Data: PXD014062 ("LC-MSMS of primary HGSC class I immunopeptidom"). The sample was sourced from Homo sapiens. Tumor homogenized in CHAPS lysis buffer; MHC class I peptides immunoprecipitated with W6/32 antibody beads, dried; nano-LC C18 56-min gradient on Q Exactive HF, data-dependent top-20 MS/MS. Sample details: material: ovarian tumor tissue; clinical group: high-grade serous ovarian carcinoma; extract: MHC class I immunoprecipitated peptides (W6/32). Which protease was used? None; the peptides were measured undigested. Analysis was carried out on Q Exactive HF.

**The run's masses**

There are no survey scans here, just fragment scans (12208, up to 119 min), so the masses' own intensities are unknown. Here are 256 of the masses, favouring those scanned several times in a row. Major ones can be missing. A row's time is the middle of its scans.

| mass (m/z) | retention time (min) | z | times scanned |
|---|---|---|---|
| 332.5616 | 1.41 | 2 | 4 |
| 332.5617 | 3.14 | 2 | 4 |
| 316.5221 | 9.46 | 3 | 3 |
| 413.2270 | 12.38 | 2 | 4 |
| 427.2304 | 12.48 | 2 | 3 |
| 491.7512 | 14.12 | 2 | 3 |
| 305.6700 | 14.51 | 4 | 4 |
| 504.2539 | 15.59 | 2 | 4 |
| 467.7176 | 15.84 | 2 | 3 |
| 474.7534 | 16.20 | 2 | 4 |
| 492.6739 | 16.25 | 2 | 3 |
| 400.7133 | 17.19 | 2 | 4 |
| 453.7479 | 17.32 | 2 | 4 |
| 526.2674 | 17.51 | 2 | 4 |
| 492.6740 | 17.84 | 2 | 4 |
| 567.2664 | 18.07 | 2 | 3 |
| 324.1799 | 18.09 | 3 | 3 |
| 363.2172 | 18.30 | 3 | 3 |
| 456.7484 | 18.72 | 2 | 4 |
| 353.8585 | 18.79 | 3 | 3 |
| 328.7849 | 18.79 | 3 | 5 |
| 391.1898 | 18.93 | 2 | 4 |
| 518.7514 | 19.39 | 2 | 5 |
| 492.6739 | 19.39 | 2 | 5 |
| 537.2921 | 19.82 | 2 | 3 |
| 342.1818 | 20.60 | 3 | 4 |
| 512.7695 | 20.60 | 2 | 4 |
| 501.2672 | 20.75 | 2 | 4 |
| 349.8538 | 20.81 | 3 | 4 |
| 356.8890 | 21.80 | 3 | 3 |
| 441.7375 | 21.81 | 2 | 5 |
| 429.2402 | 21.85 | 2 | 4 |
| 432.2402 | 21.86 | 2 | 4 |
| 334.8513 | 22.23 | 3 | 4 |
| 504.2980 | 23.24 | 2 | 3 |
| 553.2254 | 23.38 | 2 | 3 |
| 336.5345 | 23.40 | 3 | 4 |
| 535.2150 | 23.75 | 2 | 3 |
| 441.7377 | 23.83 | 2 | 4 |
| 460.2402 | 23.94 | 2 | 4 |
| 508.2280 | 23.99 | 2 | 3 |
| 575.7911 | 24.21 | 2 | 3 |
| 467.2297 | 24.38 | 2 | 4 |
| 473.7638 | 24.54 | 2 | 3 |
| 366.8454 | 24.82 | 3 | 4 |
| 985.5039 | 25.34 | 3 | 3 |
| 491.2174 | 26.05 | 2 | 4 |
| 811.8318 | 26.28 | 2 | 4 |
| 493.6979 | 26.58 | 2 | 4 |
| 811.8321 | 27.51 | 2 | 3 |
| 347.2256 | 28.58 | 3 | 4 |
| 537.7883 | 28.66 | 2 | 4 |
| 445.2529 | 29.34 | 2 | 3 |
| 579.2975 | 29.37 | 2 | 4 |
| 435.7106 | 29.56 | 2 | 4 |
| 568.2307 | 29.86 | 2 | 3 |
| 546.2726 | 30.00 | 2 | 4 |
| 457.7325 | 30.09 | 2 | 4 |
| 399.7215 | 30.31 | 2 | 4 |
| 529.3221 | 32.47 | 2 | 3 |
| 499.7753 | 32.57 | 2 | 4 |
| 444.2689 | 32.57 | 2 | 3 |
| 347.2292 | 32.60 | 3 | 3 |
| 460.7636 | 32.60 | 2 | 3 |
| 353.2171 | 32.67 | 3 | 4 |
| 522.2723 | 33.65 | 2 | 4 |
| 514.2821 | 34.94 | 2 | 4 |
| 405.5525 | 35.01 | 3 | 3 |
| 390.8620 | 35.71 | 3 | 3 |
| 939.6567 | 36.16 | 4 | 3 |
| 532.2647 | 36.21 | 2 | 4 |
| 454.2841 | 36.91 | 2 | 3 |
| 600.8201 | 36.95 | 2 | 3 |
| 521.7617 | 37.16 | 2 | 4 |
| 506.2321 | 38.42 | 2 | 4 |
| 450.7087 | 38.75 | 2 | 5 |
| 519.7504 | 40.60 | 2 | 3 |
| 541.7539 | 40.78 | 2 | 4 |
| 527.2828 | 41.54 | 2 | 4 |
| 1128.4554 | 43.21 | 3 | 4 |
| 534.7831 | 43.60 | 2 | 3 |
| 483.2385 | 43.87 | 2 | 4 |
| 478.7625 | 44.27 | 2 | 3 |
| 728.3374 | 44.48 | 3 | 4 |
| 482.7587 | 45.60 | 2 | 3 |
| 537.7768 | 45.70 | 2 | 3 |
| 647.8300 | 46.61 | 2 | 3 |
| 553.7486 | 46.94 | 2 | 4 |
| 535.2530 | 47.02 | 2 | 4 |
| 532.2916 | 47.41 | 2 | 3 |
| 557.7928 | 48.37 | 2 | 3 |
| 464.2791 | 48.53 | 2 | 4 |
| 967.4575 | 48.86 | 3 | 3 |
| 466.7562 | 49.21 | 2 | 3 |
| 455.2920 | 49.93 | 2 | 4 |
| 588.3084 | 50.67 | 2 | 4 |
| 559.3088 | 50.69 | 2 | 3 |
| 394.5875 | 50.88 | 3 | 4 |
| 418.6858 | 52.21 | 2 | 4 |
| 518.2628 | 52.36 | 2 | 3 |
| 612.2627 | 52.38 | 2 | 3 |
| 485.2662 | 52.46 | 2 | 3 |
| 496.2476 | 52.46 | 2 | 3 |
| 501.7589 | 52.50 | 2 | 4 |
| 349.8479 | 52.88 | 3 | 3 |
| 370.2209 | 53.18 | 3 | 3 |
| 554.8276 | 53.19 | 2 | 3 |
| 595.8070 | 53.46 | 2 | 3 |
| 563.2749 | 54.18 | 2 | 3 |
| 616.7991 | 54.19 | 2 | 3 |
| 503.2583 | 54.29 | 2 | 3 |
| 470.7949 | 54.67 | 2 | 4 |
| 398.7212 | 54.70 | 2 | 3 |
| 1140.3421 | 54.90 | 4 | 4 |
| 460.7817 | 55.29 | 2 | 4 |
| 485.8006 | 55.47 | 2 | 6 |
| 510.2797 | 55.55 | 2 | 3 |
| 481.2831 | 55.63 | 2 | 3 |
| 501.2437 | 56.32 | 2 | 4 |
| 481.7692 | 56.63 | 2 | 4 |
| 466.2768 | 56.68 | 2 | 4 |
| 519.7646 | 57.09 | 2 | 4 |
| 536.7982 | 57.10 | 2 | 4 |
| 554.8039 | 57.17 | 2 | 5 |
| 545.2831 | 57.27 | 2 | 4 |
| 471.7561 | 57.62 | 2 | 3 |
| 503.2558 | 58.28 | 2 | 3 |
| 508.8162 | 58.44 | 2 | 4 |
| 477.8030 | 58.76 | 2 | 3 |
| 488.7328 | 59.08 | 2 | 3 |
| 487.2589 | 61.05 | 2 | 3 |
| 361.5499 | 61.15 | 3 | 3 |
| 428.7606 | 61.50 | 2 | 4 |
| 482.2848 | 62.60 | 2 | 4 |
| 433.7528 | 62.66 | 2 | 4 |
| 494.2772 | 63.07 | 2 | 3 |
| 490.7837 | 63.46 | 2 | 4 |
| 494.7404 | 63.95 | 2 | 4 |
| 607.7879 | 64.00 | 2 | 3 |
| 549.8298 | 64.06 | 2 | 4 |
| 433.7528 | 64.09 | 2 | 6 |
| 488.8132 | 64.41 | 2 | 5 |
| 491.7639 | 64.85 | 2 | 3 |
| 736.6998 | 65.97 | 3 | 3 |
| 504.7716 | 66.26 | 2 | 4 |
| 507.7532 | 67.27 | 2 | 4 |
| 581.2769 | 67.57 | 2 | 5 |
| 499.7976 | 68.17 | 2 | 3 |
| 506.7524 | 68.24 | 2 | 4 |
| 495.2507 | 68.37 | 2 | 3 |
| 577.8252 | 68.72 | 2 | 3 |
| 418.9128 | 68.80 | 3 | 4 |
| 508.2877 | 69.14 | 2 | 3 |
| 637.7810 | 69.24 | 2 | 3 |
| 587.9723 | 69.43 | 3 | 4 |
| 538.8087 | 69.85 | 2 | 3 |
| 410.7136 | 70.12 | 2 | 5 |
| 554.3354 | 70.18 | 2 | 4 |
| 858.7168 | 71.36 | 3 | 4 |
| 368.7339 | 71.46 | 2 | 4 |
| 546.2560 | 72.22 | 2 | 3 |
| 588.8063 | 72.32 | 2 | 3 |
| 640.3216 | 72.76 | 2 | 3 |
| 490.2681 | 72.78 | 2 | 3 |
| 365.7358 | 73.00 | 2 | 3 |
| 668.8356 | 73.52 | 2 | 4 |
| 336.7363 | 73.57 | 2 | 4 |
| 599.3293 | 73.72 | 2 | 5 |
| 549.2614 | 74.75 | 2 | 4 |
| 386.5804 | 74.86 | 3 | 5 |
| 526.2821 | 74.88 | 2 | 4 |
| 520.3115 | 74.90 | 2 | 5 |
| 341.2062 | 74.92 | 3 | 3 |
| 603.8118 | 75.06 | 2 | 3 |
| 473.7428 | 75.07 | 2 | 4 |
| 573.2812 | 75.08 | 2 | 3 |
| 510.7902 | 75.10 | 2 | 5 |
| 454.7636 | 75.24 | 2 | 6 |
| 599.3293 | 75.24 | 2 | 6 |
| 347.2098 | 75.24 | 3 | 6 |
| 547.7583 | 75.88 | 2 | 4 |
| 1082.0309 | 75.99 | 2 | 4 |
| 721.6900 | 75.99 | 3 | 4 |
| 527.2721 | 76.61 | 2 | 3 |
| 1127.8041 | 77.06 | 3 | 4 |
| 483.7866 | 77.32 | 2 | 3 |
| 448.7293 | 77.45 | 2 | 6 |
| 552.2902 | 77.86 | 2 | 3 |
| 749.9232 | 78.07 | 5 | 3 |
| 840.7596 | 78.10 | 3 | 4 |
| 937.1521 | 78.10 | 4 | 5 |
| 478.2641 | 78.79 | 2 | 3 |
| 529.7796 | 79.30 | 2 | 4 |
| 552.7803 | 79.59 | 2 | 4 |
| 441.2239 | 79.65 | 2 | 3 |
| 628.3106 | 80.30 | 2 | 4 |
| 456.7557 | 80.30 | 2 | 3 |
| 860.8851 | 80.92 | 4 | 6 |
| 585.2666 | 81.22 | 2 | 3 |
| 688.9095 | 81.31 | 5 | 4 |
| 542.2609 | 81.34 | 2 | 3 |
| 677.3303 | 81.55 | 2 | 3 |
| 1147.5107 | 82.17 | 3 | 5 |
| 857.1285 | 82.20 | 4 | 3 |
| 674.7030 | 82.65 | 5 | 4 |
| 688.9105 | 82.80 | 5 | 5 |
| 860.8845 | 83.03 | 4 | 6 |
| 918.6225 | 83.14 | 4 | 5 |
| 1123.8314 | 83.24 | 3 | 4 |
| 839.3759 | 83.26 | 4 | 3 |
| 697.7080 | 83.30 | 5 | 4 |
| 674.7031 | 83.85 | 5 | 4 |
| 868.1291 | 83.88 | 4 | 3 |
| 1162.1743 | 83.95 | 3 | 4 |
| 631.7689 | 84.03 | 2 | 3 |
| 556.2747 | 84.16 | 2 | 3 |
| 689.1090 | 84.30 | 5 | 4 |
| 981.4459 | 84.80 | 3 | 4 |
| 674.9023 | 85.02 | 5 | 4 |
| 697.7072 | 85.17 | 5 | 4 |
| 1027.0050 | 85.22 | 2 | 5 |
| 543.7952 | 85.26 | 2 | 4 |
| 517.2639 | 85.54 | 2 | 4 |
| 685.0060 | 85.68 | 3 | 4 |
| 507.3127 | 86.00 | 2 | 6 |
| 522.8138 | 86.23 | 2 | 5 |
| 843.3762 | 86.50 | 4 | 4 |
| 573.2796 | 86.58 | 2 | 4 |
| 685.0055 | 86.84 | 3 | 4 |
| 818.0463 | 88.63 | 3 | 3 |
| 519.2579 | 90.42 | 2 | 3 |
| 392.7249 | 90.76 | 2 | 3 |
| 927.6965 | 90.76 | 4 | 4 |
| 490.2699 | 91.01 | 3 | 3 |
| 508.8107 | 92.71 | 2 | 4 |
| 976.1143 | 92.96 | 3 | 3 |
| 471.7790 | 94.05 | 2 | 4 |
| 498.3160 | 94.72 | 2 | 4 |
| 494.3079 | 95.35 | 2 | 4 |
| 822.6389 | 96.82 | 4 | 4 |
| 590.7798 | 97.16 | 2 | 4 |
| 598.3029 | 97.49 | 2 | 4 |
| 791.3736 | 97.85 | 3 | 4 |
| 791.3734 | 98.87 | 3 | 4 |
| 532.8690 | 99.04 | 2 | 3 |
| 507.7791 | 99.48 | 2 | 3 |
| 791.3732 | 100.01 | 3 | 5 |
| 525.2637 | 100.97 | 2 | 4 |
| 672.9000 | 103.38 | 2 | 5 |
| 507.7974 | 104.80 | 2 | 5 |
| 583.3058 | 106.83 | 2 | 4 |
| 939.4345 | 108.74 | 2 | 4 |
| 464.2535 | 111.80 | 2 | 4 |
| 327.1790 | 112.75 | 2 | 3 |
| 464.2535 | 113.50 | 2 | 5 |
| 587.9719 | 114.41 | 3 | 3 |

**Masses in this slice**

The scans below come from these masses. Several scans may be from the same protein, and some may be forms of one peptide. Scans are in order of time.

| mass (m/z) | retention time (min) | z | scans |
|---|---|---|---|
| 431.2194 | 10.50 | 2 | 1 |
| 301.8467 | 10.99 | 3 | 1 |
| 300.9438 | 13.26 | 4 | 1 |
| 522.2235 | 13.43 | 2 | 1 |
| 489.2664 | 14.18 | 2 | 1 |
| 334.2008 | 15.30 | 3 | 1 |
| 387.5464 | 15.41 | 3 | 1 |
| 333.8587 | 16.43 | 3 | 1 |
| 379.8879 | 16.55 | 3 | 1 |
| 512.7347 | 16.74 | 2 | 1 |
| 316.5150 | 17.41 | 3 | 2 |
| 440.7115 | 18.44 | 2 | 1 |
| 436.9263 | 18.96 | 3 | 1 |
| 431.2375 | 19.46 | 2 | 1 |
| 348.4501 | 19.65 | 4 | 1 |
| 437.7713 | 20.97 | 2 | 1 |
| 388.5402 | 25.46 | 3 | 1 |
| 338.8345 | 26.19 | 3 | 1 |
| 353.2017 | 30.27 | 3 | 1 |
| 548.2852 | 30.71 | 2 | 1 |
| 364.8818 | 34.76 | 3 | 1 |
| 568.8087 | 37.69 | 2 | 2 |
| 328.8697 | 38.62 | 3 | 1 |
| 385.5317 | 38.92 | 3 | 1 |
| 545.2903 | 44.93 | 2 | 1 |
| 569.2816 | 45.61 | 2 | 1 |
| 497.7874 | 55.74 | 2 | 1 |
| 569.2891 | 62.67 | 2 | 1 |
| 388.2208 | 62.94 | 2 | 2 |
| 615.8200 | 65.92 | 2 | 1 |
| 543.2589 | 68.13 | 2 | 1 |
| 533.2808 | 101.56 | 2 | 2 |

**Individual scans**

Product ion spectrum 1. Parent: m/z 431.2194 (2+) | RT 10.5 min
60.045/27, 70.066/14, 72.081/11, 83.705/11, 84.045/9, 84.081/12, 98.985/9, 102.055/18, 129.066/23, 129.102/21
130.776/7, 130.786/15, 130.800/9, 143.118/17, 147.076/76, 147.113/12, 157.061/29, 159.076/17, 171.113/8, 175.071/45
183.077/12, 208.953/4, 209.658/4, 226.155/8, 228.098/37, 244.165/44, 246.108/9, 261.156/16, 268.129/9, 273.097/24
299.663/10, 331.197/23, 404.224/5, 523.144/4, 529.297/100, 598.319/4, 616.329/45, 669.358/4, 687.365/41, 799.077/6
Top candidate: SSASPTSPK - 0.99
Protein: Immunoglobulin alpha-2 heavy chain (P0DOX2)
Ions assigned: 60.05 [a_1], 70.07 [immonium P], 84.08 [immonium K-NH3], 129.10 [y_1-H2O], 147.08 [a_2], 147.11 [y_1], 157.06 [b_2-H2O], 159.08 [internal-SA], 175.07 [b_2], 226.16 [y_2-H2O], 228.10 [b_3-H2O], 244.17 [y_2], 246.11 [b_3], 299.66 [y_6-H2O(2+)], 331.20 [y_3], 529.30 [y_5], 598.32 [y_6-H2O], 616.33 [y_6], 669.36 [y_7-H2O], 687.37 [y_7]

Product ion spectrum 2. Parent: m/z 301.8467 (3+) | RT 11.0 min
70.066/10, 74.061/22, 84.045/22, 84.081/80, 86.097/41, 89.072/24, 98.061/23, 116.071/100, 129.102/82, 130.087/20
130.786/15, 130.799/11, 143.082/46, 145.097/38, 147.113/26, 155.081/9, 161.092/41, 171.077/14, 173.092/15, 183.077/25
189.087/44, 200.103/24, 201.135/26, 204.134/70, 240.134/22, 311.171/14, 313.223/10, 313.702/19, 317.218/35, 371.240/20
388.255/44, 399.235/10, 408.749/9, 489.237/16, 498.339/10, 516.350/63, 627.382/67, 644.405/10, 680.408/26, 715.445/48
Top candidate: STAQKAIGK - 0.99
Protein: Dihydropyrimidinase-related protein 3 (DPYSL3, Q14195)
Ions assigned: 74.06 [y_1(2+)], 84.05 [immonium Q-NH3], 84.08 [immonium K-NH3], 86.10 [immonium L/I], 129.10 [y_1-H2O], 130.09 [y_1-NH3], 145.10 [internal-TA-CO], 147.11 [y_1], 155.08 [internal-TA-H2O], 161.09 [a_2], 171.08 [b_2-H2O], 173.09 [internal-TA], 189.09 [b_2], 200.10 [internal-AQ], 204.13 [y_2], 313.22 [internal-KAI], 317.22 [y_3], 388.26 [y_4], 399.24 [internal-AQKA], 408.75 [y_8(2+)], 516.35 [y_5], 627.38 [y_6-NH3], 644.41 [y_6], 715.45 [y_7]

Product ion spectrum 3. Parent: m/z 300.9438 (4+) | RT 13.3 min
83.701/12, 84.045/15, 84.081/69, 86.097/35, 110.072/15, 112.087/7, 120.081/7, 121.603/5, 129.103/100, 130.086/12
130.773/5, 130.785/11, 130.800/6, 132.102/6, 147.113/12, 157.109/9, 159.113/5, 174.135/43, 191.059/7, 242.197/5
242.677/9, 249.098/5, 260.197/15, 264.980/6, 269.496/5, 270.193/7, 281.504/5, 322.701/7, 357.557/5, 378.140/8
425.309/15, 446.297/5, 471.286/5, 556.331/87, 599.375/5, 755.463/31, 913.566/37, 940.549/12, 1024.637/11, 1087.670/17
Top candidate: RRKDAKSVKI - 0.98
Protein: Large ribosomal subunit protein eL38 (RPL38, P63173)
Ions assigned: 84.08 [immonium K-NH3], 86.10 [immonium L/I], 112.09 [immonium R-NH3], 132.10 [y_1], 157.11 [b_2(2+)], 260.20 [y_2], 281.50 [b_7(3+)], 446.30 [y_4], 471.29 [b_8(2+)], 556.33 [b_4], 755.46 [b_6]

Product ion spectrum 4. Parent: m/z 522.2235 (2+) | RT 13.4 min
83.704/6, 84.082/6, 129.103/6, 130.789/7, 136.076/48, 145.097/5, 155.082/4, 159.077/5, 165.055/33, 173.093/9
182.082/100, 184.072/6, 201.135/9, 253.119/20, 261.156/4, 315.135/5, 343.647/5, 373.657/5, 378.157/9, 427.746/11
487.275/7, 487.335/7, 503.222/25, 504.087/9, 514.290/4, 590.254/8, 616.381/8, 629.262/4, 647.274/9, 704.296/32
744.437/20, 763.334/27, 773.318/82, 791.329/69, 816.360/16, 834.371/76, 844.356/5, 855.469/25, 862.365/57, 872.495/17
Top candidate: SRSGDSGGSAY - 0.99
Protein: Sorting nexin-17 (SNX17, Q15036)
Ions assigned: 136.08 [immonium Y], 159.08 [internal-SA], 182.08 [y_1], 253.12 [y_2], 315.14 [b_7-H2O(2+)], 343.65 [b_8-H2O(2+)], 503.22 [b_5], 590.25 [b_6], 629.26 [b_7-H2O], 647.27 [b_7], 704.30 [b_8], 763.33 [a_9], 773.32 [b_9-H2O], 791.33 [b_9], 834.37 [a_10], 844.36 [b_10-H2O], 862.37 [b_10]

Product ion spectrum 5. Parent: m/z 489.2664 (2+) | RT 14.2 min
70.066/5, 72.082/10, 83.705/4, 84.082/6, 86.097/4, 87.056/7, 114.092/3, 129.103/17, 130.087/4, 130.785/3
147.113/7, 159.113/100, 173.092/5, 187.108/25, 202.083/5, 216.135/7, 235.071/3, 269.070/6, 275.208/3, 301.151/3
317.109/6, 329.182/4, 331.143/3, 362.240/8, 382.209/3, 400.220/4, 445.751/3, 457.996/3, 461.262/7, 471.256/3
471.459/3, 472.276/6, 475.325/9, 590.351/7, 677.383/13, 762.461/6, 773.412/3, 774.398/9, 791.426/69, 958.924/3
Top candidate: SVNSDISKK - 0.99
Protein: MyoD family inhibitor domain-containing protein (MDFIC, Q9P1T7)
Ions assigned: 72.08 [immonium V], 84.08 [immonium K-NH3], 86.10 [immonium L/I], 87.06 [immonium N], 129.10 [y_1-H2O], 130.09 [y_1-NH3], 147.11 [y_1], 159.11 [a_2], 187.11 [b_2], 202.08 [internal-NS], 216.14 [internal-SK], 275.21 [y_2], 301.15 [b_3], 317.11 [internal-NSD], 362.24 [y_3], 445.75 [y_8(2+)], 475.33 [y_4], 590.35 [y_5], 677.38 [y_6], 773.41 [y_7-H2O], 774.40 [y_7-NH3], 791.43 [y_7]

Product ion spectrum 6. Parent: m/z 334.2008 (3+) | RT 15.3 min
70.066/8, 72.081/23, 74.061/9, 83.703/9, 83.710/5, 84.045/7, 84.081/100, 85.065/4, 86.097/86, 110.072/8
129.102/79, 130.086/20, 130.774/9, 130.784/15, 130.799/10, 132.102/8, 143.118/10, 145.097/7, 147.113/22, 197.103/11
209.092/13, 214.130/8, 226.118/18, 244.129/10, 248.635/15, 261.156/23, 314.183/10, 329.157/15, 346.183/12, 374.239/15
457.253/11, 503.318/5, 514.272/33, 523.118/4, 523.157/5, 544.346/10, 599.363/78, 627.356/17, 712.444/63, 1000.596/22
Top candidate: GRDKGLINK - 0.99
Protein: Protein FAM13A (FAM13A, O94988)
Ions assigned: 74.06 [y_1(2+)], 84.08 [immonium K-NH3], 86.10 [immonium L/I], 129.10 [y_1-H2O], 130.09 [y_1-NH3], 147.11 [y_1], 197.10 [b_2-NH3], 214.13 [b_2], 244.13 [y_2-NH3], 248.64 [b_5-H2O(2+)], 261.16 [y_2], 314.18 [b_6(2+)], 329.16 [b_3], 374.24 [y_3], 457.25 [b_4], 514.27 [b_5], 544.35 [y_5], 599.36 [a_6], 627.36 [b_6], 1000.60 [precursor]

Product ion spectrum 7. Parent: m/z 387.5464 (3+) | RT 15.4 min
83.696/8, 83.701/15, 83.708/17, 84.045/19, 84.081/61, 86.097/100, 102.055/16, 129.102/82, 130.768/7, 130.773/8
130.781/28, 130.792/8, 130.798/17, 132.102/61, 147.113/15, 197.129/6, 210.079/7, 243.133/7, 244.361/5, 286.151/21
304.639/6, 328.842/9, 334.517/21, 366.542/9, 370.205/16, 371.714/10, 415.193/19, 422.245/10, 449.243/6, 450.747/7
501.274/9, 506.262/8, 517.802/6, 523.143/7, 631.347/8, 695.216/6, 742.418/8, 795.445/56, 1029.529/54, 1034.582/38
Top candidate: REEKAKASEL - 0.99
Protein: WASH complex subunit 2A (WASHC2A, Q641Q2) (or a close relative)
Ions assigned: 84.05 [immonium E-H2O], 84.08 [immonium K-NH3], 86.10 [immonium L/I], 102.06 [immonium E], 132.10 [y_1], 243.13 [y_2-H2O], 286.15 [b_2], 371.71 [b_6(2+)], 415.19 [b_3], 450.75 [b_8(2+)], 506.26 [b_9-H2O(2+)], 742.42 [b_6], 795.45 [b_7-H2O], 1029.53 [b_9]

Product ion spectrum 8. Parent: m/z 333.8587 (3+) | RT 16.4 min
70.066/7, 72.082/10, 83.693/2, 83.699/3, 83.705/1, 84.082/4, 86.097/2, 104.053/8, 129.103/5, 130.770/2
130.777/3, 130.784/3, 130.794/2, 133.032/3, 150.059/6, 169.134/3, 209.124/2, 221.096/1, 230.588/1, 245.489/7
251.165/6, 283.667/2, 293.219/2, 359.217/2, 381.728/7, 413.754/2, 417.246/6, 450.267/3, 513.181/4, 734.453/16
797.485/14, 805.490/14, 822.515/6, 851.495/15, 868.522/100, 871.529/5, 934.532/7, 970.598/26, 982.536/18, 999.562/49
Top candidate: not identified

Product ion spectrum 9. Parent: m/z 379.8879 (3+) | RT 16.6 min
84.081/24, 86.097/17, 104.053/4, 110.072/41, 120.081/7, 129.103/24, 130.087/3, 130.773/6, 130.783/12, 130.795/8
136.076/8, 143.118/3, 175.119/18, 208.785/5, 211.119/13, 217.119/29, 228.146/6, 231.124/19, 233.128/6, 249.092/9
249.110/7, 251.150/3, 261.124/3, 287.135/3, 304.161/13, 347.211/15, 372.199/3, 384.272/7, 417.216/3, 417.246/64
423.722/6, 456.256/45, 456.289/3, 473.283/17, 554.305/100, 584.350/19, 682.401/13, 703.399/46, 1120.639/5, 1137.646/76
Top candidate: ARLDKHLER - 0.99
Protein: Cryptochrome-2 (CRY2, Q49AN0)
Ions assigned: 84.08 [immonium K-NH3], 86.10 [immonium L/I], 110.07 [immonium H], 175.12 [y_1], 211.12 [b_2-NH3], 228.15 [b_2], 251.15 [internal-HL], 287.14 [y_2-NH3], 304.16 [y_2], 417.25 [y_3], 456.26 [b_4], 554.31 [y_4], 584.35 [b_5], 682.40 [y_5], 703.40 [b_6-H2O], 1137.65 [precursor]

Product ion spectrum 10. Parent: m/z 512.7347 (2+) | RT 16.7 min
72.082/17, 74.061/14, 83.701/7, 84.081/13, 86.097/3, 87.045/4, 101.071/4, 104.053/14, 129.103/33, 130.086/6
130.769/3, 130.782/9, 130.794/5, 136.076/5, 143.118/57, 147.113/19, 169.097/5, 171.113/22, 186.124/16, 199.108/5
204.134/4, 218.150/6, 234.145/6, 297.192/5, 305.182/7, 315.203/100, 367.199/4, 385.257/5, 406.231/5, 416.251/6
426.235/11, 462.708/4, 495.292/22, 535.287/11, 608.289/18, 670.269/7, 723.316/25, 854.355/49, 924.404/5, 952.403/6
Top candidate: AVMDSDTTGK - 0.99
Protein: Calpain small subunit 1 (CAPNS1, P04632)
Ions assigned: 72.08 [immonium V], 74.06 [immonium T], 84.08 [immonium K-NH3], 104.05 [immonium M], 129.10 [y_1-H2O], 130.09 [y_1-NH3], 143.12 [a_2], 147.11 [y_1], 171.11 [b_2], 186.12 [y_2-H2O], 204.13 [y_2], 305.18 [y_3], 406.23 [y_4], 608.29 [y_6], 723.32 [y_7], 854.36 [y_8]

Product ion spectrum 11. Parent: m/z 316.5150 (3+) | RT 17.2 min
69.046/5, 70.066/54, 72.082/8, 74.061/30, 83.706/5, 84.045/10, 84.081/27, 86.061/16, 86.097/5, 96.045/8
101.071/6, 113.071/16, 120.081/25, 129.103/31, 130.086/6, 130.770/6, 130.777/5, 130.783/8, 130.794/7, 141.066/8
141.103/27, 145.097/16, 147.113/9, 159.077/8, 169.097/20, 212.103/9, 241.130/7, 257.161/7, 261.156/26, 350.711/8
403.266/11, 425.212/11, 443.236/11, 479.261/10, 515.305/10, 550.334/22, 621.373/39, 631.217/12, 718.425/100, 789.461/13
Top candidate: GTAPAFKQK - 0.99
Protein: Myosin light chain kinase, smooth muscle (MYLK, Q15746)
Ions assigned: 70.07 [immonium P], 74.06 [y_1(2+)], 84.05 [immonium Q-NH3], 84.08 [immonium K-NH3], 101.07 [immonium Q], 120.08 [immonium F], 129.10 [y_1-H2O], 130.09 [y_1-NH3], 141.07 [b_2-H2O], 141.10 [internal-AP-CO], 147.11 [y_1], 159.08 [b_2], 169.10 [internal-AP], 212.10 [b_3-H2O], 257.16 [y_2-H2O], 403.27 [y_3], 550.33 [y_4], 621.37 [y_5], 718.43 [y_6], 789.46 [y_7]

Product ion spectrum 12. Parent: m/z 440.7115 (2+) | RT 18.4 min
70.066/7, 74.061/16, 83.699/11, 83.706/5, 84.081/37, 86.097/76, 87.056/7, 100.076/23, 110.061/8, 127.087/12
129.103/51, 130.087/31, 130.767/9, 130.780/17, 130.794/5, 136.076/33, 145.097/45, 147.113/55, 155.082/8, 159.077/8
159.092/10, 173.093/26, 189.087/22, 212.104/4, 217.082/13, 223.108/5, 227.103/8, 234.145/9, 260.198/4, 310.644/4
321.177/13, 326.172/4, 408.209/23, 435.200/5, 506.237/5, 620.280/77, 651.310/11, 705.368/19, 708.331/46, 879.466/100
Top candidate: ATGGWSSSK - 0.99
Protein: Bromo adjacent homology domain-containing 1 protein (BAHD1, Q8TBE0)
Ions assigned: 74.06 [immonium T], 84.08 [immonium K-NH3], 129.10 [y_1-H2O], 130.09 [y_1-NH3], 145.10 [a_2], 147.11 [y_1], 155.08 [b_2-H2O], 159.09 [immonium W], 173.09 [b_2], 212.10 [b_3-H2O], 234.15 [y_2], 321.18 [y_3], 408.21 [y_4], 651.31 [y_6], 708.33 [y_7]

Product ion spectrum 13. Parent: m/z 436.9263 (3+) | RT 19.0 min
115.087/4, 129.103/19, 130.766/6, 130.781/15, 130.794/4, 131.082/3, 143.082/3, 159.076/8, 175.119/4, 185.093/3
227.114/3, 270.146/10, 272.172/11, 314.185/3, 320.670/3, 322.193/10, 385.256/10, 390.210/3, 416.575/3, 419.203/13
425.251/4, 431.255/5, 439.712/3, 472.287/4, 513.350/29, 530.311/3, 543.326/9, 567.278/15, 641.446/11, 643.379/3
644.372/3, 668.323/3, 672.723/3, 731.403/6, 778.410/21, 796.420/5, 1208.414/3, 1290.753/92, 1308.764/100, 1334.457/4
Top candidate: SRWHTKKLPR - 0.99
Protein: Large ribosomal subunit protein uL3 (RPL3, P39023) (or a close relative)
Ions assigned: 175.12 [y_1], 227.11 [b_2-NH3], 272.17 [y_2], 385.26 [y_3], 431.26 [precursor-NH3(3+)], 513.35 [y_4], 567.28 [b_4], 641.45 [y_5], 668.32 [b_5], 778.41 [b_6-H2O], 796.42 [b_6], 1308.76 [precursor]

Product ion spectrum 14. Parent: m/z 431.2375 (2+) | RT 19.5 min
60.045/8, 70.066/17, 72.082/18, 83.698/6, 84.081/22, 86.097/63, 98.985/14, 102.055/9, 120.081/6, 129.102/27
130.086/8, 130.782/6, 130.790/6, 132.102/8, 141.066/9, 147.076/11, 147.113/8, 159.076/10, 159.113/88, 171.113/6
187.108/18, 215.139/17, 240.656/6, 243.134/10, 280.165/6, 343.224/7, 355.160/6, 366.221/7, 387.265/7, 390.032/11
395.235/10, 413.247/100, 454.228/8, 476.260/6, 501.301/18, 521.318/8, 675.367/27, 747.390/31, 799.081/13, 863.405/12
Top candidate: SVSSPTVGK - 0.90
Protein: Zinc finger protein Eos (IKZF4, Q9H2S9)
Ions assigned: 60.05 [a_1], 70.07 [immonium P], 72.08 [immonium V], 84.08 [immonium K-NH3], 129.10 [y_1-H2O], 130.09 [y_1-NH3], 147.11 [y_1], 159.11 [a_2], 187.11 [b_2], 501.30 [y_5], 675.37 [y_7]

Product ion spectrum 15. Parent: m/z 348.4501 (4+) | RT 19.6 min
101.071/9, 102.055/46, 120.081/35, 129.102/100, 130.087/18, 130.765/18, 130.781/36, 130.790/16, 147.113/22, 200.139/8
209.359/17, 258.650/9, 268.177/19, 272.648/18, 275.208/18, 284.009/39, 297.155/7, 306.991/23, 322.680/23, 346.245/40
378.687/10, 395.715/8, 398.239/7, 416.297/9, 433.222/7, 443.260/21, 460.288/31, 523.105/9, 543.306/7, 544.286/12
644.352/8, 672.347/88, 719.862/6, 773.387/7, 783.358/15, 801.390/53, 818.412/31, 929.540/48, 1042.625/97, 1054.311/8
Top candidate: KRFEQEINAKK - 0.99
Protein: Serine/threonine-protein kinase 10 (STK10, O94804)
Ions assigned: 101.07 [immonium Q], 102.06 [immonium E], 120.08 [immonium F], 129.10 [y_1-H2O], 130.09 [y_1-NH3], 147.11 [y_1], 200.14 [internal-AK], 268.18 [b_2-NH3], 272.65 [b_4-NH3(2+)], 275.21 [y_2], 346.25 [y_3], 433.22 [internal-RFE], 443.26 [y_4-NH3], 460.29 [y_4], 543.31 [b_4-H2O], 544.29 [b_4-NH3], 672.35 [b_5-NH3], 801.39 [b_6-NH3], 818.41 [b_6]

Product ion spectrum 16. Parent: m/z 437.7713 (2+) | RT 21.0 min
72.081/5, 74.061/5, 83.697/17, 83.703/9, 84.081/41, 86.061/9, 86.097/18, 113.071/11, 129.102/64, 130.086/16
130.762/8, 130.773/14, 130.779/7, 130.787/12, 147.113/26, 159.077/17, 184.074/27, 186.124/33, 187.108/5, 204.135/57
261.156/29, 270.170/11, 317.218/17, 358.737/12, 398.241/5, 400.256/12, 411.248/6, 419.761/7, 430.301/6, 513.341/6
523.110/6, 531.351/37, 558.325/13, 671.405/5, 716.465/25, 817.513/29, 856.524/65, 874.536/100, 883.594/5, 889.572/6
Top candidate: GTGKTLIGK - 0.99
Protein: Fidgetin-like protein 1 (FIGNL1, Q6PIW4)
Ions assigned: 74.06 [immonium T], 84.08 [immonium K-NH3], 86.10 [immonium L/I], 129.10 [y_1-H2O], 130.09 [y_1-NH3], 147.11 [y_1], 159.08 [b_2], 186.12 [y_2-H2O], 187.11 [y_2-NH3], 204.14 [y_2], 317.22 [y_3], 358.74 [y_7(2+)], 400.26 [y_8-H2O(2+)], 430.30 [y_4], 513.34 [y_5-H2O], 531.35 [y_5], 558.33 [b_6], 671.41 [b_7], 716.47 [y_7], 817.51 [y_8], 874.54 [precursor]

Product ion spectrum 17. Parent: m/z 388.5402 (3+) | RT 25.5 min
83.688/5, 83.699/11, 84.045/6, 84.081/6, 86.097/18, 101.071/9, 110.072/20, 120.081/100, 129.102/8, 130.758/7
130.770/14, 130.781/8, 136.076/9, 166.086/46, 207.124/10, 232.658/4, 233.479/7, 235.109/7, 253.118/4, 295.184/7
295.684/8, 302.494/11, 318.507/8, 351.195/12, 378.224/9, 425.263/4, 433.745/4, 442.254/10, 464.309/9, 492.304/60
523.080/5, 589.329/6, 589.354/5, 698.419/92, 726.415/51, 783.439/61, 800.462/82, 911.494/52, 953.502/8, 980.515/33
Top candidate: HRVVPHGQSF - 0.99
Protein: Calpain-1 catalytic subunit (CAPN1, P07384)
Ions assigned: 84.05 [immonium Q-NH3], 101.07 [immonium Q], 110.07 [immonium H], 120.08 [immonium F], 166.09 [y_1], 235.11 [y_2-H2O], 253.12 [y_2], 295.18 [b_5(2+)], 464.31 [a_4], 492.30 [b_4], 589.35 [b_5], 698.42 [a_6], 726.42 [b_6], 783.44 [b_7], 911.49 [b_8], 980.52 [b_9-H2O]

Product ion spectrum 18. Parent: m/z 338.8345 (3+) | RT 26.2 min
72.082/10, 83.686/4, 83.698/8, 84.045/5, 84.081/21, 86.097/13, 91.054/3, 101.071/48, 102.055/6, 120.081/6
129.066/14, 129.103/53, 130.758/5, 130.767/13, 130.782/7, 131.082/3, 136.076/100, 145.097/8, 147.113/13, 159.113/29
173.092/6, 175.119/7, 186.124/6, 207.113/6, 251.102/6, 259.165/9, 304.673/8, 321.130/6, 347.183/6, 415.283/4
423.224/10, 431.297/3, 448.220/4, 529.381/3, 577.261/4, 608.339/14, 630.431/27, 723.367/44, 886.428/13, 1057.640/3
Top candidate: GAYDGKFEK - 0.99
Protein: WD repeat-containing protein 5 (WDR5, P61964)
Ions assigned: 84.05 [immonium E-H2O], 84.08 [immonium K-NH3], 101.07 [a_2], 102.06 [immonium E], 120.08 [immonium F], 129.07 [b_2], 129.10 [y_1-H2O], 136.08 [immonium Y], 147.11 [y_1], 186.12 [internal-GK], 304.67 [y_5(2+)], 423.22 [y_3], 448.22 [internal-DGKF], 608.34 [y_5], 723.37 [y_6], 886.43 [y_7]

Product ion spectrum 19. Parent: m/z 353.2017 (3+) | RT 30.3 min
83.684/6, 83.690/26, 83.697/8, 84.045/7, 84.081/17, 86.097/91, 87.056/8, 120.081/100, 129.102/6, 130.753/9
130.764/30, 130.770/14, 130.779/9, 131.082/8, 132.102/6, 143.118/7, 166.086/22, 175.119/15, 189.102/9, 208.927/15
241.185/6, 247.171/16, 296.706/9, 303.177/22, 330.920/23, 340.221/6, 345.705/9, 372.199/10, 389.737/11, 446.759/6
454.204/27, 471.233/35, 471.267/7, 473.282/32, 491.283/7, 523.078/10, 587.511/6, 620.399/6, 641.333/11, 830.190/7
Top candidate: KRHVVSANF - 0.90
Protein: XIAP-associated factor 1 (XAF1, Q6GPH4)
Ions assigned: 84.08 [immonium K-NH3], 87.06 [immonium N], 120.08 [immonium F], 166.09 [y_1], 345.71 [b_6-NH3(2+)], 389.74 [b_7(2+)], 446.76 [b_8(2+)], 620.40 [b_5]

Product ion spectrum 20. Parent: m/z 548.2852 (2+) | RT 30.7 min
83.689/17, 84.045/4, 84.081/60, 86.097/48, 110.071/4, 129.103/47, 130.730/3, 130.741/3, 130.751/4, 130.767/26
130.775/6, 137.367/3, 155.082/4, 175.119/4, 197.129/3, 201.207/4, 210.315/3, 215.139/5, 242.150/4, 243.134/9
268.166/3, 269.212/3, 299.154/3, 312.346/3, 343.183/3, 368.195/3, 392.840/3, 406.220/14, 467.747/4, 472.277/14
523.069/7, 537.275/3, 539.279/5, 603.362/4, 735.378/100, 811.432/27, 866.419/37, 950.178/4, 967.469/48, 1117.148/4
Top candidate: KTMPTTFNR - 0.99
Protein: Asparagine synthetase domain-containing protein 1 (ASNSD1, Q9NWL6)
Ions assigned: 84.08 [immonium K-NH3], 175.12 [y_1], 343.18 [b_3-H2O], 368.20 [y_6(2+)], 537.28 [y_4], 539.28 [precursor-H2O(2+)], 735.38 [y_6], 866.42 [y_7], 967.47 [y_8]

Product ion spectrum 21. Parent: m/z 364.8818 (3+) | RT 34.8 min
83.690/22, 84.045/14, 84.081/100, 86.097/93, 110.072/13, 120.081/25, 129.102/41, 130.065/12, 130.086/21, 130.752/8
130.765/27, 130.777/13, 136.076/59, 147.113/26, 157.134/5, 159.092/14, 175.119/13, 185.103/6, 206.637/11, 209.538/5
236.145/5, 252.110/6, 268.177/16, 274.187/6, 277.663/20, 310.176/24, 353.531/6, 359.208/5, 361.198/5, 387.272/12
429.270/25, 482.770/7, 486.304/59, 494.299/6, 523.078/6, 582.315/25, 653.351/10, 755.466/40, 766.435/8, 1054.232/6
Top candidate: KRWQAIYK - 0.98
Protein: Calpain small subunit 1 (CAPNS1, P04632)
Ions assigned: 84.05 [immonium Q-NH3], 84.08 [immonium K-NH3], 86.10 [immonium L/I], 129.10 [y_1-H2O], 130.09 [y_1-NH3], 136.08 [immonium Y], 147.11 [y_1], 159.09 [immonium W], 236.15 [b_3(2+)], 268.18 [b_2-NH3], 310.18 [y_2], 359.21 [precursor-NH3(3+)], 482.77 [y_7(2+)], 494.30 [y_4], 582.32 [b_4-NH3], 653.35 [b_5-NH3], 766.44 [b_6-NH3]

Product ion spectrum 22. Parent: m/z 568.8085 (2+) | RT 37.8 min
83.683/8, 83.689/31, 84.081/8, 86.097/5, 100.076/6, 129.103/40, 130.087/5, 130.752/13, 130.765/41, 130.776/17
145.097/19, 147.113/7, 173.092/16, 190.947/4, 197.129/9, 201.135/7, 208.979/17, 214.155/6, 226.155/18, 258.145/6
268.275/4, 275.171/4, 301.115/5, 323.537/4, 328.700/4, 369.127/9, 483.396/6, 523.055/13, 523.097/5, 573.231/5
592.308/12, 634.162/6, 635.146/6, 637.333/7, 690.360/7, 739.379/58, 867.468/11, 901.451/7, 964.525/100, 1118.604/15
Top candidate: ATPKFGPYQK - 0.99
Protein: Serine/threonine-protein kinase LATS2 (LATS2, Q9NRM7)
Ions assigned: 84.08 [immonium K-NH3], 129.10 [y_1-H2O], 130.09 [y_1-NH3], 145.10 [a_2], 147.11 [y_1], 173.09 [b_2], 226.16 [internal-PK], 258.15 [y_2-NH3], 275.17 [y_2], 592.31 [y_5], 690.36 [internal-PKFGPY], 739.38 [y_6], 867.47 [y_7], 964.53 [y_8]

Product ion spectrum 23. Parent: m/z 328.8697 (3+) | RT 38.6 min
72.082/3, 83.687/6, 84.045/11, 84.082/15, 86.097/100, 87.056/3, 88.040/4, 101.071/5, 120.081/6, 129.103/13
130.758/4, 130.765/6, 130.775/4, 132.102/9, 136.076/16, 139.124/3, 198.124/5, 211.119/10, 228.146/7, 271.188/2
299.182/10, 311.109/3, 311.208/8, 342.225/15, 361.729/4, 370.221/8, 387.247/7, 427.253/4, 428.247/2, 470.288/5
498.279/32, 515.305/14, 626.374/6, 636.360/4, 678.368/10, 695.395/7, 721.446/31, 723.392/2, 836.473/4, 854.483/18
Top candidate: ARAAQKLNL - 0.99
Protein: Kinesin-like protein KIF26B (KIF26B, Q2KJY2)
Ions assigned: 84.05 [immonium Q-NH3], 84.08 [immonium K-NH3], 86.10 [immonium L/I], 87.06 [immonium N], 101.07 [immonium Q], 132.10 [y_1], 211.12 [b_2-NH3], 228.15 [b_2], 271.19 [a_3], 299.18 [b_3], 342.23 [a_4], 370.22 [b_4], 427.25 [b_8(2+)], 498.28 [b_5], 626.37 [b_6], 721.45 [b_7-H2O], 836.47 [b_8-NH3]

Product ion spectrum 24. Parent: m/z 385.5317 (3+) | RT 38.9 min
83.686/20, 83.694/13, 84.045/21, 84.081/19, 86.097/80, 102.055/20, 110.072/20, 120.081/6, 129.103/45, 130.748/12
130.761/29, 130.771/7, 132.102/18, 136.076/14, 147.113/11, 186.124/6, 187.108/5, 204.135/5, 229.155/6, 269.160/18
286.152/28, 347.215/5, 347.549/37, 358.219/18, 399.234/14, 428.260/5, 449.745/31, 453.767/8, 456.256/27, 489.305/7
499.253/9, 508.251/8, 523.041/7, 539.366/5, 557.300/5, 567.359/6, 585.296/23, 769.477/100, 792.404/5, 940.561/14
Top candidate: REIGEATEHL - 0.99
Protein: Laminin subunit beta-2 (LAMB2, P55268)
Ions assigned: 84.05 [immonium E-H2O], 86.10 [immonium L/I], 102.06 [immonium E], 110.07 [immonium H], 132.10 [y_1], 269.16 [y_2], 286.15 [b_2], 399.23 [b_3], 428.26 [a_4], 456.26 [b_4], 499.25 [y_4], 557.30 [a_5], 585.30 [b_5]

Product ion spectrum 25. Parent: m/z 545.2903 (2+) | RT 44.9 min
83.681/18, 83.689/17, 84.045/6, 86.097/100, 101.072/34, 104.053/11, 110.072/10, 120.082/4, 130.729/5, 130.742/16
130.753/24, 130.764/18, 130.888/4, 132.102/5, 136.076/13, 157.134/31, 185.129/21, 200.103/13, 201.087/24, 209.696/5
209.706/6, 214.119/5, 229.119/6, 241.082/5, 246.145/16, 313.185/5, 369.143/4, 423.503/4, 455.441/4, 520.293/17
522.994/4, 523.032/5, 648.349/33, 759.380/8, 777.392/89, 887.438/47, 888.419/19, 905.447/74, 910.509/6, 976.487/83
Top candidate: IAQEQTRML - 0.99
Protein: Dihydropyrimidinase-related protein 3 (DPYSL3, Q14195)
Ions assigned: 84.05 [immonium E-H2O], 86.10 [immonium L/I], 101.07 [immonium Q], 104.05 [immonium M], 132.10 [y_1], 157.13 [a_2], 185.13 [b_2], 200.10 [internal-AQ], 313.19 [b_3], 520.29 [y_4], 648.35 [y_5], 759.38 [y_6-H2O], 777.39 [y_6], 887.44 [y_7-H2O], 888.42 [y_7-NH3], 905.45 [y_7], 976.49 [y_8]

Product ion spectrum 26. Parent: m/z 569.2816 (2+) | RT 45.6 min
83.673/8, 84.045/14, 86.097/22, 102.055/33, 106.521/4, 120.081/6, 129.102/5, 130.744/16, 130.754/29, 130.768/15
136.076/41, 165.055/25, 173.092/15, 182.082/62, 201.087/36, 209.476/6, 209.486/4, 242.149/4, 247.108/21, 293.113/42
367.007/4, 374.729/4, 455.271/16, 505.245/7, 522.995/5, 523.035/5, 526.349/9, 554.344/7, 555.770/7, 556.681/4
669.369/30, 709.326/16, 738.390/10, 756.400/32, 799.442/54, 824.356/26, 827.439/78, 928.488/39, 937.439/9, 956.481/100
Top candidate: GRLQVDSAEY - 0.99
Protein: Nuclear receptor subfamily 2 group F member 6 (NR2F6, P10588)
Ions assigned: 84.05 [immonium E-H2O], 86.10 [immonium L/I], 102.06 [immonium E], 136.08 [immonium Y], 173.09 [internal-AE-CO], 182.08 [y_1], 201.09 [internal-AE], 242.15 [internal-LQ], 293.11 [y_2-H2O], 455.27 [b_4], 526.35 [a_5], 554.34 [b_5], 669.37 [b_6], 738.39 [b_7-H2O], 756.40 [b_7], 799.44 [a_8], 827.44 [b_8], 928.49 [a_9], 956.48 [b_9]

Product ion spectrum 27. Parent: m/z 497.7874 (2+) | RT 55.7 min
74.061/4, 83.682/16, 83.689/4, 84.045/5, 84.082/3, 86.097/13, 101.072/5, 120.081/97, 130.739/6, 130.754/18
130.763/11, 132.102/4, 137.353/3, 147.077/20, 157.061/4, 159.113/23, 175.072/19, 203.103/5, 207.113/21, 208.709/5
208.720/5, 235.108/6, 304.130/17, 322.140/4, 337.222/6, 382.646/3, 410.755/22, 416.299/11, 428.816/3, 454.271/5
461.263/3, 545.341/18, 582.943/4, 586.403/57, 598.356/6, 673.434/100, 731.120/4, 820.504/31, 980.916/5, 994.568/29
Top candidate: SSFSGLLRK - 0.99
Protein: Immediate early response gene 5 protein (IER5, Q5VY09)
Ions assigned: 84.08 [immonium K-NH3], 86.10 [immonium L/I], 120.08 [immonium F], 147.08 [a_2], 157.06 [b_2-H2O], 175.07 [b_2], 207.11 [internal-SF-CO], 235.11 [internal-SF], 304.13 [b_3-H2O], 322.14 [b_3], 337.22 [y_6(2+)], 410.76 [y_7(2+)], 416.30 [y_3], 454.27 [y_8(2+)], 586.40 [y_5], 673.43 [y_6], 820.50 [y_7], 994.57 [precursor]

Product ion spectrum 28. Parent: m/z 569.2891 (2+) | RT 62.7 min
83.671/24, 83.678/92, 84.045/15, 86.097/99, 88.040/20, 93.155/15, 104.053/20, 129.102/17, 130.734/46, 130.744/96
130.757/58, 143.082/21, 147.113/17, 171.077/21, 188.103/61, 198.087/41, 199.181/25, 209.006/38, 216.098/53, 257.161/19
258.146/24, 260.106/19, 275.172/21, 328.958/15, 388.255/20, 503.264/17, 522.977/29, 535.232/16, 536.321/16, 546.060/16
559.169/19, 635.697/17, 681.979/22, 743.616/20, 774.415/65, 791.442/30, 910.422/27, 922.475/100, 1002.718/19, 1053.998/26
Top candidate: NTMQQFLQK - 0.99
Protein: Protein FAM50A (FAM50A, Q14320)
Ions assigned: 84.05 [immonium Q-NH3], 86.10 [immonium L/I], 104.05 [immonium M], 129.10 [y_1-H2O], 147.11 [y_1], 188.10 [a_2], 198.09 [b_2-H2O], 216.10 [b_2], 257.16 [y_2-H2O], 258.15 [y_2-NH3], 260.11 [internal-MQ], 275.17 [y_2], 388.26 [y_3], 503.26 [y_8-H2O(2+)], 535.23 [internal-MQQF], 774.42 [y_6-NH3], 791.44 [y_6], 922.48 [y_7]

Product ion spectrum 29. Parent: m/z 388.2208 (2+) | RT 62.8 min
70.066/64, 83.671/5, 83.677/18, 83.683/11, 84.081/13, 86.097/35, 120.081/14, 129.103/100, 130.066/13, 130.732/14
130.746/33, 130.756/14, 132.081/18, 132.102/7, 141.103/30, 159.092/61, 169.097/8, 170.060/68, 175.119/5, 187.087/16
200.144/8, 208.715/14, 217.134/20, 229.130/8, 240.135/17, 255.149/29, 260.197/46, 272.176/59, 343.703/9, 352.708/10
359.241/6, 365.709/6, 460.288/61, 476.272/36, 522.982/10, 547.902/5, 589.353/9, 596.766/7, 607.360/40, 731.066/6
Top candidate: no confident match

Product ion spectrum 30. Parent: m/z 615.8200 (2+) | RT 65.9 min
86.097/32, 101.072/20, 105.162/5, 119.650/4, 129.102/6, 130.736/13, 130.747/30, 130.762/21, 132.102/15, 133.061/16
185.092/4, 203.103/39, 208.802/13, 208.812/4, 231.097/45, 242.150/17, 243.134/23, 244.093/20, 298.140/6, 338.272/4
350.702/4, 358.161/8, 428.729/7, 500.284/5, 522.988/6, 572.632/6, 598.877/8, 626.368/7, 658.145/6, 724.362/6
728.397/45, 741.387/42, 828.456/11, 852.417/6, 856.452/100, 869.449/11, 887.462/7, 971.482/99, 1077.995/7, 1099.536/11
Top candidate: TEIRDLQDQL - 0.99
Protein: Cingulin-like protein 1 (CGNL1, Q0VF96)
Ions assigned: 86.10 [immonium L/I], 101.07 [immonium Q], 132.10 [y_1], 203.10 [a_2], 231.10 [b_2], 242.15 [y_2-H2O], 243.13 [y_2-NH3], 244.09 [internal-QD], 358.16 [y_3-NH3], 428.73 [b_7(2+)], 500.28 [b_4], 728.40 [b_6], 828.46 [a_7], 856.45 [b_7], 869.45 [y_7-H2O], 887.46 [y_7], 971.48 [b_8], 1099.54 [b_9]

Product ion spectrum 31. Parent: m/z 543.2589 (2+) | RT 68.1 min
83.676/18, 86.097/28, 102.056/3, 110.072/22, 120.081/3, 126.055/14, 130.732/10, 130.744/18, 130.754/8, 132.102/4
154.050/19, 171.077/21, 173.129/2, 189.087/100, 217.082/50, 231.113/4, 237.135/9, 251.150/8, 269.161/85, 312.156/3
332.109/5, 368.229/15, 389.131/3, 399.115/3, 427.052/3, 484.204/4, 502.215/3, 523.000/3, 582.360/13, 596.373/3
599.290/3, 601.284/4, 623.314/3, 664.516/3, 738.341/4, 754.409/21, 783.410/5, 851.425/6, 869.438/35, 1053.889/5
Top candidate: SEDGDTLVHL - 0.99
Protein: NF-kappa-B inhibitor epsilon (NFKBIE, O00221)
Ions assigned: 86.10 [immonium L/I], 102.06 [immonium E], 110.07 [immonium H], 132.10 [y_1], 189.09 [a_2], 217.08 [b_2], 237.14 [internal-VH], 251.15 [y_2-H2O], 269.16 [y_2], 332.11 [b_3], 368.23 [y_3], 389.13 [b_4], 582.36 [y_5], 754.41 [y_7], 851.43 [y_8-H2O], 869.44 [y_8]

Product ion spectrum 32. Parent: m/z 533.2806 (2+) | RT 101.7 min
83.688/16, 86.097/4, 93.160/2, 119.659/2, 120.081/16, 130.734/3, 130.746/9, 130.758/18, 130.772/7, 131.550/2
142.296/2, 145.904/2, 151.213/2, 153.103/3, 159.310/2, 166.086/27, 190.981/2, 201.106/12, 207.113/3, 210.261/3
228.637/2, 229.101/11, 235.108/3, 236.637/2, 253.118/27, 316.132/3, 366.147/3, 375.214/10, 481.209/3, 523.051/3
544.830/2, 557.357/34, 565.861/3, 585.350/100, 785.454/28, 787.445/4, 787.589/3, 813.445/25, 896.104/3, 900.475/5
Top candidate: RAFPLPMSF - 0.99
Protein: Sedoheptulokinase (SHPK, Q9UHJ6)
Ions assigned: 86.10 [immonium L/I], 120.08 [immonium F], 166.09 [y_1], 201.11 [internal-PM-CO], 229.10 [internal-PM], 235.11 [y_2-H2O], 236.64 [b_4(2+)], 253.12 [y_2], 316.13 [internal-PMS], 366.15 [y_3-H2O], 375.21 [b_3], 481.21 [y_4], 557.36 [a_5], 585.35 [b_5], 785.45 [a_7], 813.45 [b_7], 900.48 [b_8]

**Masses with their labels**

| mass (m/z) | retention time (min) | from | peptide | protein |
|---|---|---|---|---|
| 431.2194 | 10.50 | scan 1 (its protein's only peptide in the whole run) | SSASPTSPK | Immunoglobulin alpha-2 heavy chain (P0DOX2) (rests on one peptide) |
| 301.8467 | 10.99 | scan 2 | STAQKAIGK | DPYSL3 |
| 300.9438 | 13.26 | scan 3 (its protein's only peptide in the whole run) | RRKDAKSVKI | RPL38 (rests on one peptide) |
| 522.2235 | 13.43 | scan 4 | SRSGDSGGSAY | SNX17 |
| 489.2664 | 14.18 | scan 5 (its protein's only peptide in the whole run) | SVNSDISKK | MDFIC (rests on one peptide) |
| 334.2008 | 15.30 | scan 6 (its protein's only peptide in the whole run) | GRDKGLINK | FAM13A (rests on one peptide) |
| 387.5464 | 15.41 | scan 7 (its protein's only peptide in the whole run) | REEKAKASEL | WASHC2A (or a close relative) (rests on one peptide) |
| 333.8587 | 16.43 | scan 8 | not assigned | - |
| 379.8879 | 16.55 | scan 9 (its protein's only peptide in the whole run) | ARLDKHLER | CRY2 (rests on one peptide) |
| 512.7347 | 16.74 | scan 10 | AVMDSDTTGK | CAPNS1 |
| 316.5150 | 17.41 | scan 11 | GTAPAFKQK | MYLK |
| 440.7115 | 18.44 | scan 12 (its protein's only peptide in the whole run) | ATGGWSSSK | BAHD1 (rests on one peptide) |
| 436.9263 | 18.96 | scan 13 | SRWHTKKLPR | RPL3 (or a close relative) |
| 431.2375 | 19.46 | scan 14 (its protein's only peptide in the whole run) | SVSSPTVGK | IKZF4 (rests on one peptide) |
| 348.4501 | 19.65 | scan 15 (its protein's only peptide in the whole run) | KRFEQEINAKK | STK10 (rests on one peptide) |
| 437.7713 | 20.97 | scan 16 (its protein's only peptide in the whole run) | GTGKTLIGK | FIGNL1 (rests on one peptide) |
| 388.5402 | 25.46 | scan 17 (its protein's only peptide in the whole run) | HRVVPHGQSF | CAPN1 (rests on one peptide) |
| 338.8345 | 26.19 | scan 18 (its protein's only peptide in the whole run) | GAYDGKFEK | WDR5 (rests on one peptide) |
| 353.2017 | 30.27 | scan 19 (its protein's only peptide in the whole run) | KRHVVSANF | XAF1 (rests on one peptide) |
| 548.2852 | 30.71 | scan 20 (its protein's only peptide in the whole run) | KTMPTTFNR | ASNSD1 (rests on one peptide) |
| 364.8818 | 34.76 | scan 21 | KRWQAIYK | CAPNS1 |
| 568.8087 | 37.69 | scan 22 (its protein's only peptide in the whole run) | ATPKFGPYQK | LATS2 (rests on one peptide) |
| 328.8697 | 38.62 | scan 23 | ARAAQKLNL | KIF26B |
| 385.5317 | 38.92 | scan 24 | REIGEATEHL | LAMB2 |
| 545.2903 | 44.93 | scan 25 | IAQEQTRML | DPYSL3 |
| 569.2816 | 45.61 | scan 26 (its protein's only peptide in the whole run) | GRLQVDSAEY | NR2F6 (rests on one peptide) |
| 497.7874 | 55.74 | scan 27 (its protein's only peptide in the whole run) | SSFSGLLRK | IER5 (rests on one peptide) |
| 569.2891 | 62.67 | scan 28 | NTMQQFLQK | FAM50A |
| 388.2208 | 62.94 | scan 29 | not assigned | - |
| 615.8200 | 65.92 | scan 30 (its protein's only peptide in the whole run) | TEIRDLQDQL | CGNL1 (rests on one peptide) |
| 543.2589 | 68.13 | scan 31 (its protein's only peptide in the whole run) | SEDGDTLVHL | NFKBIE (rests on one peptide) |
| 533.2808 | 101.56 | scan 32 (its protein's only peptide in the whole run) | RAFPLPMSF | SHPK (rests on one peptide) |

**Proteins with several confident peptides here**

- Scans 2 and 25: 2 peptides of Dihydropyrimidinase-related protein 3 (DPYSL3, Q14195). These scans cover residues 205-213 and 337-345 of its 570 residues.
- Scans 10 and 21: 2 peptides of Calpain small subunit 1 (CAPNS1, P04632). These scans cover residues 149-158 and 172-179 of its 268 residues.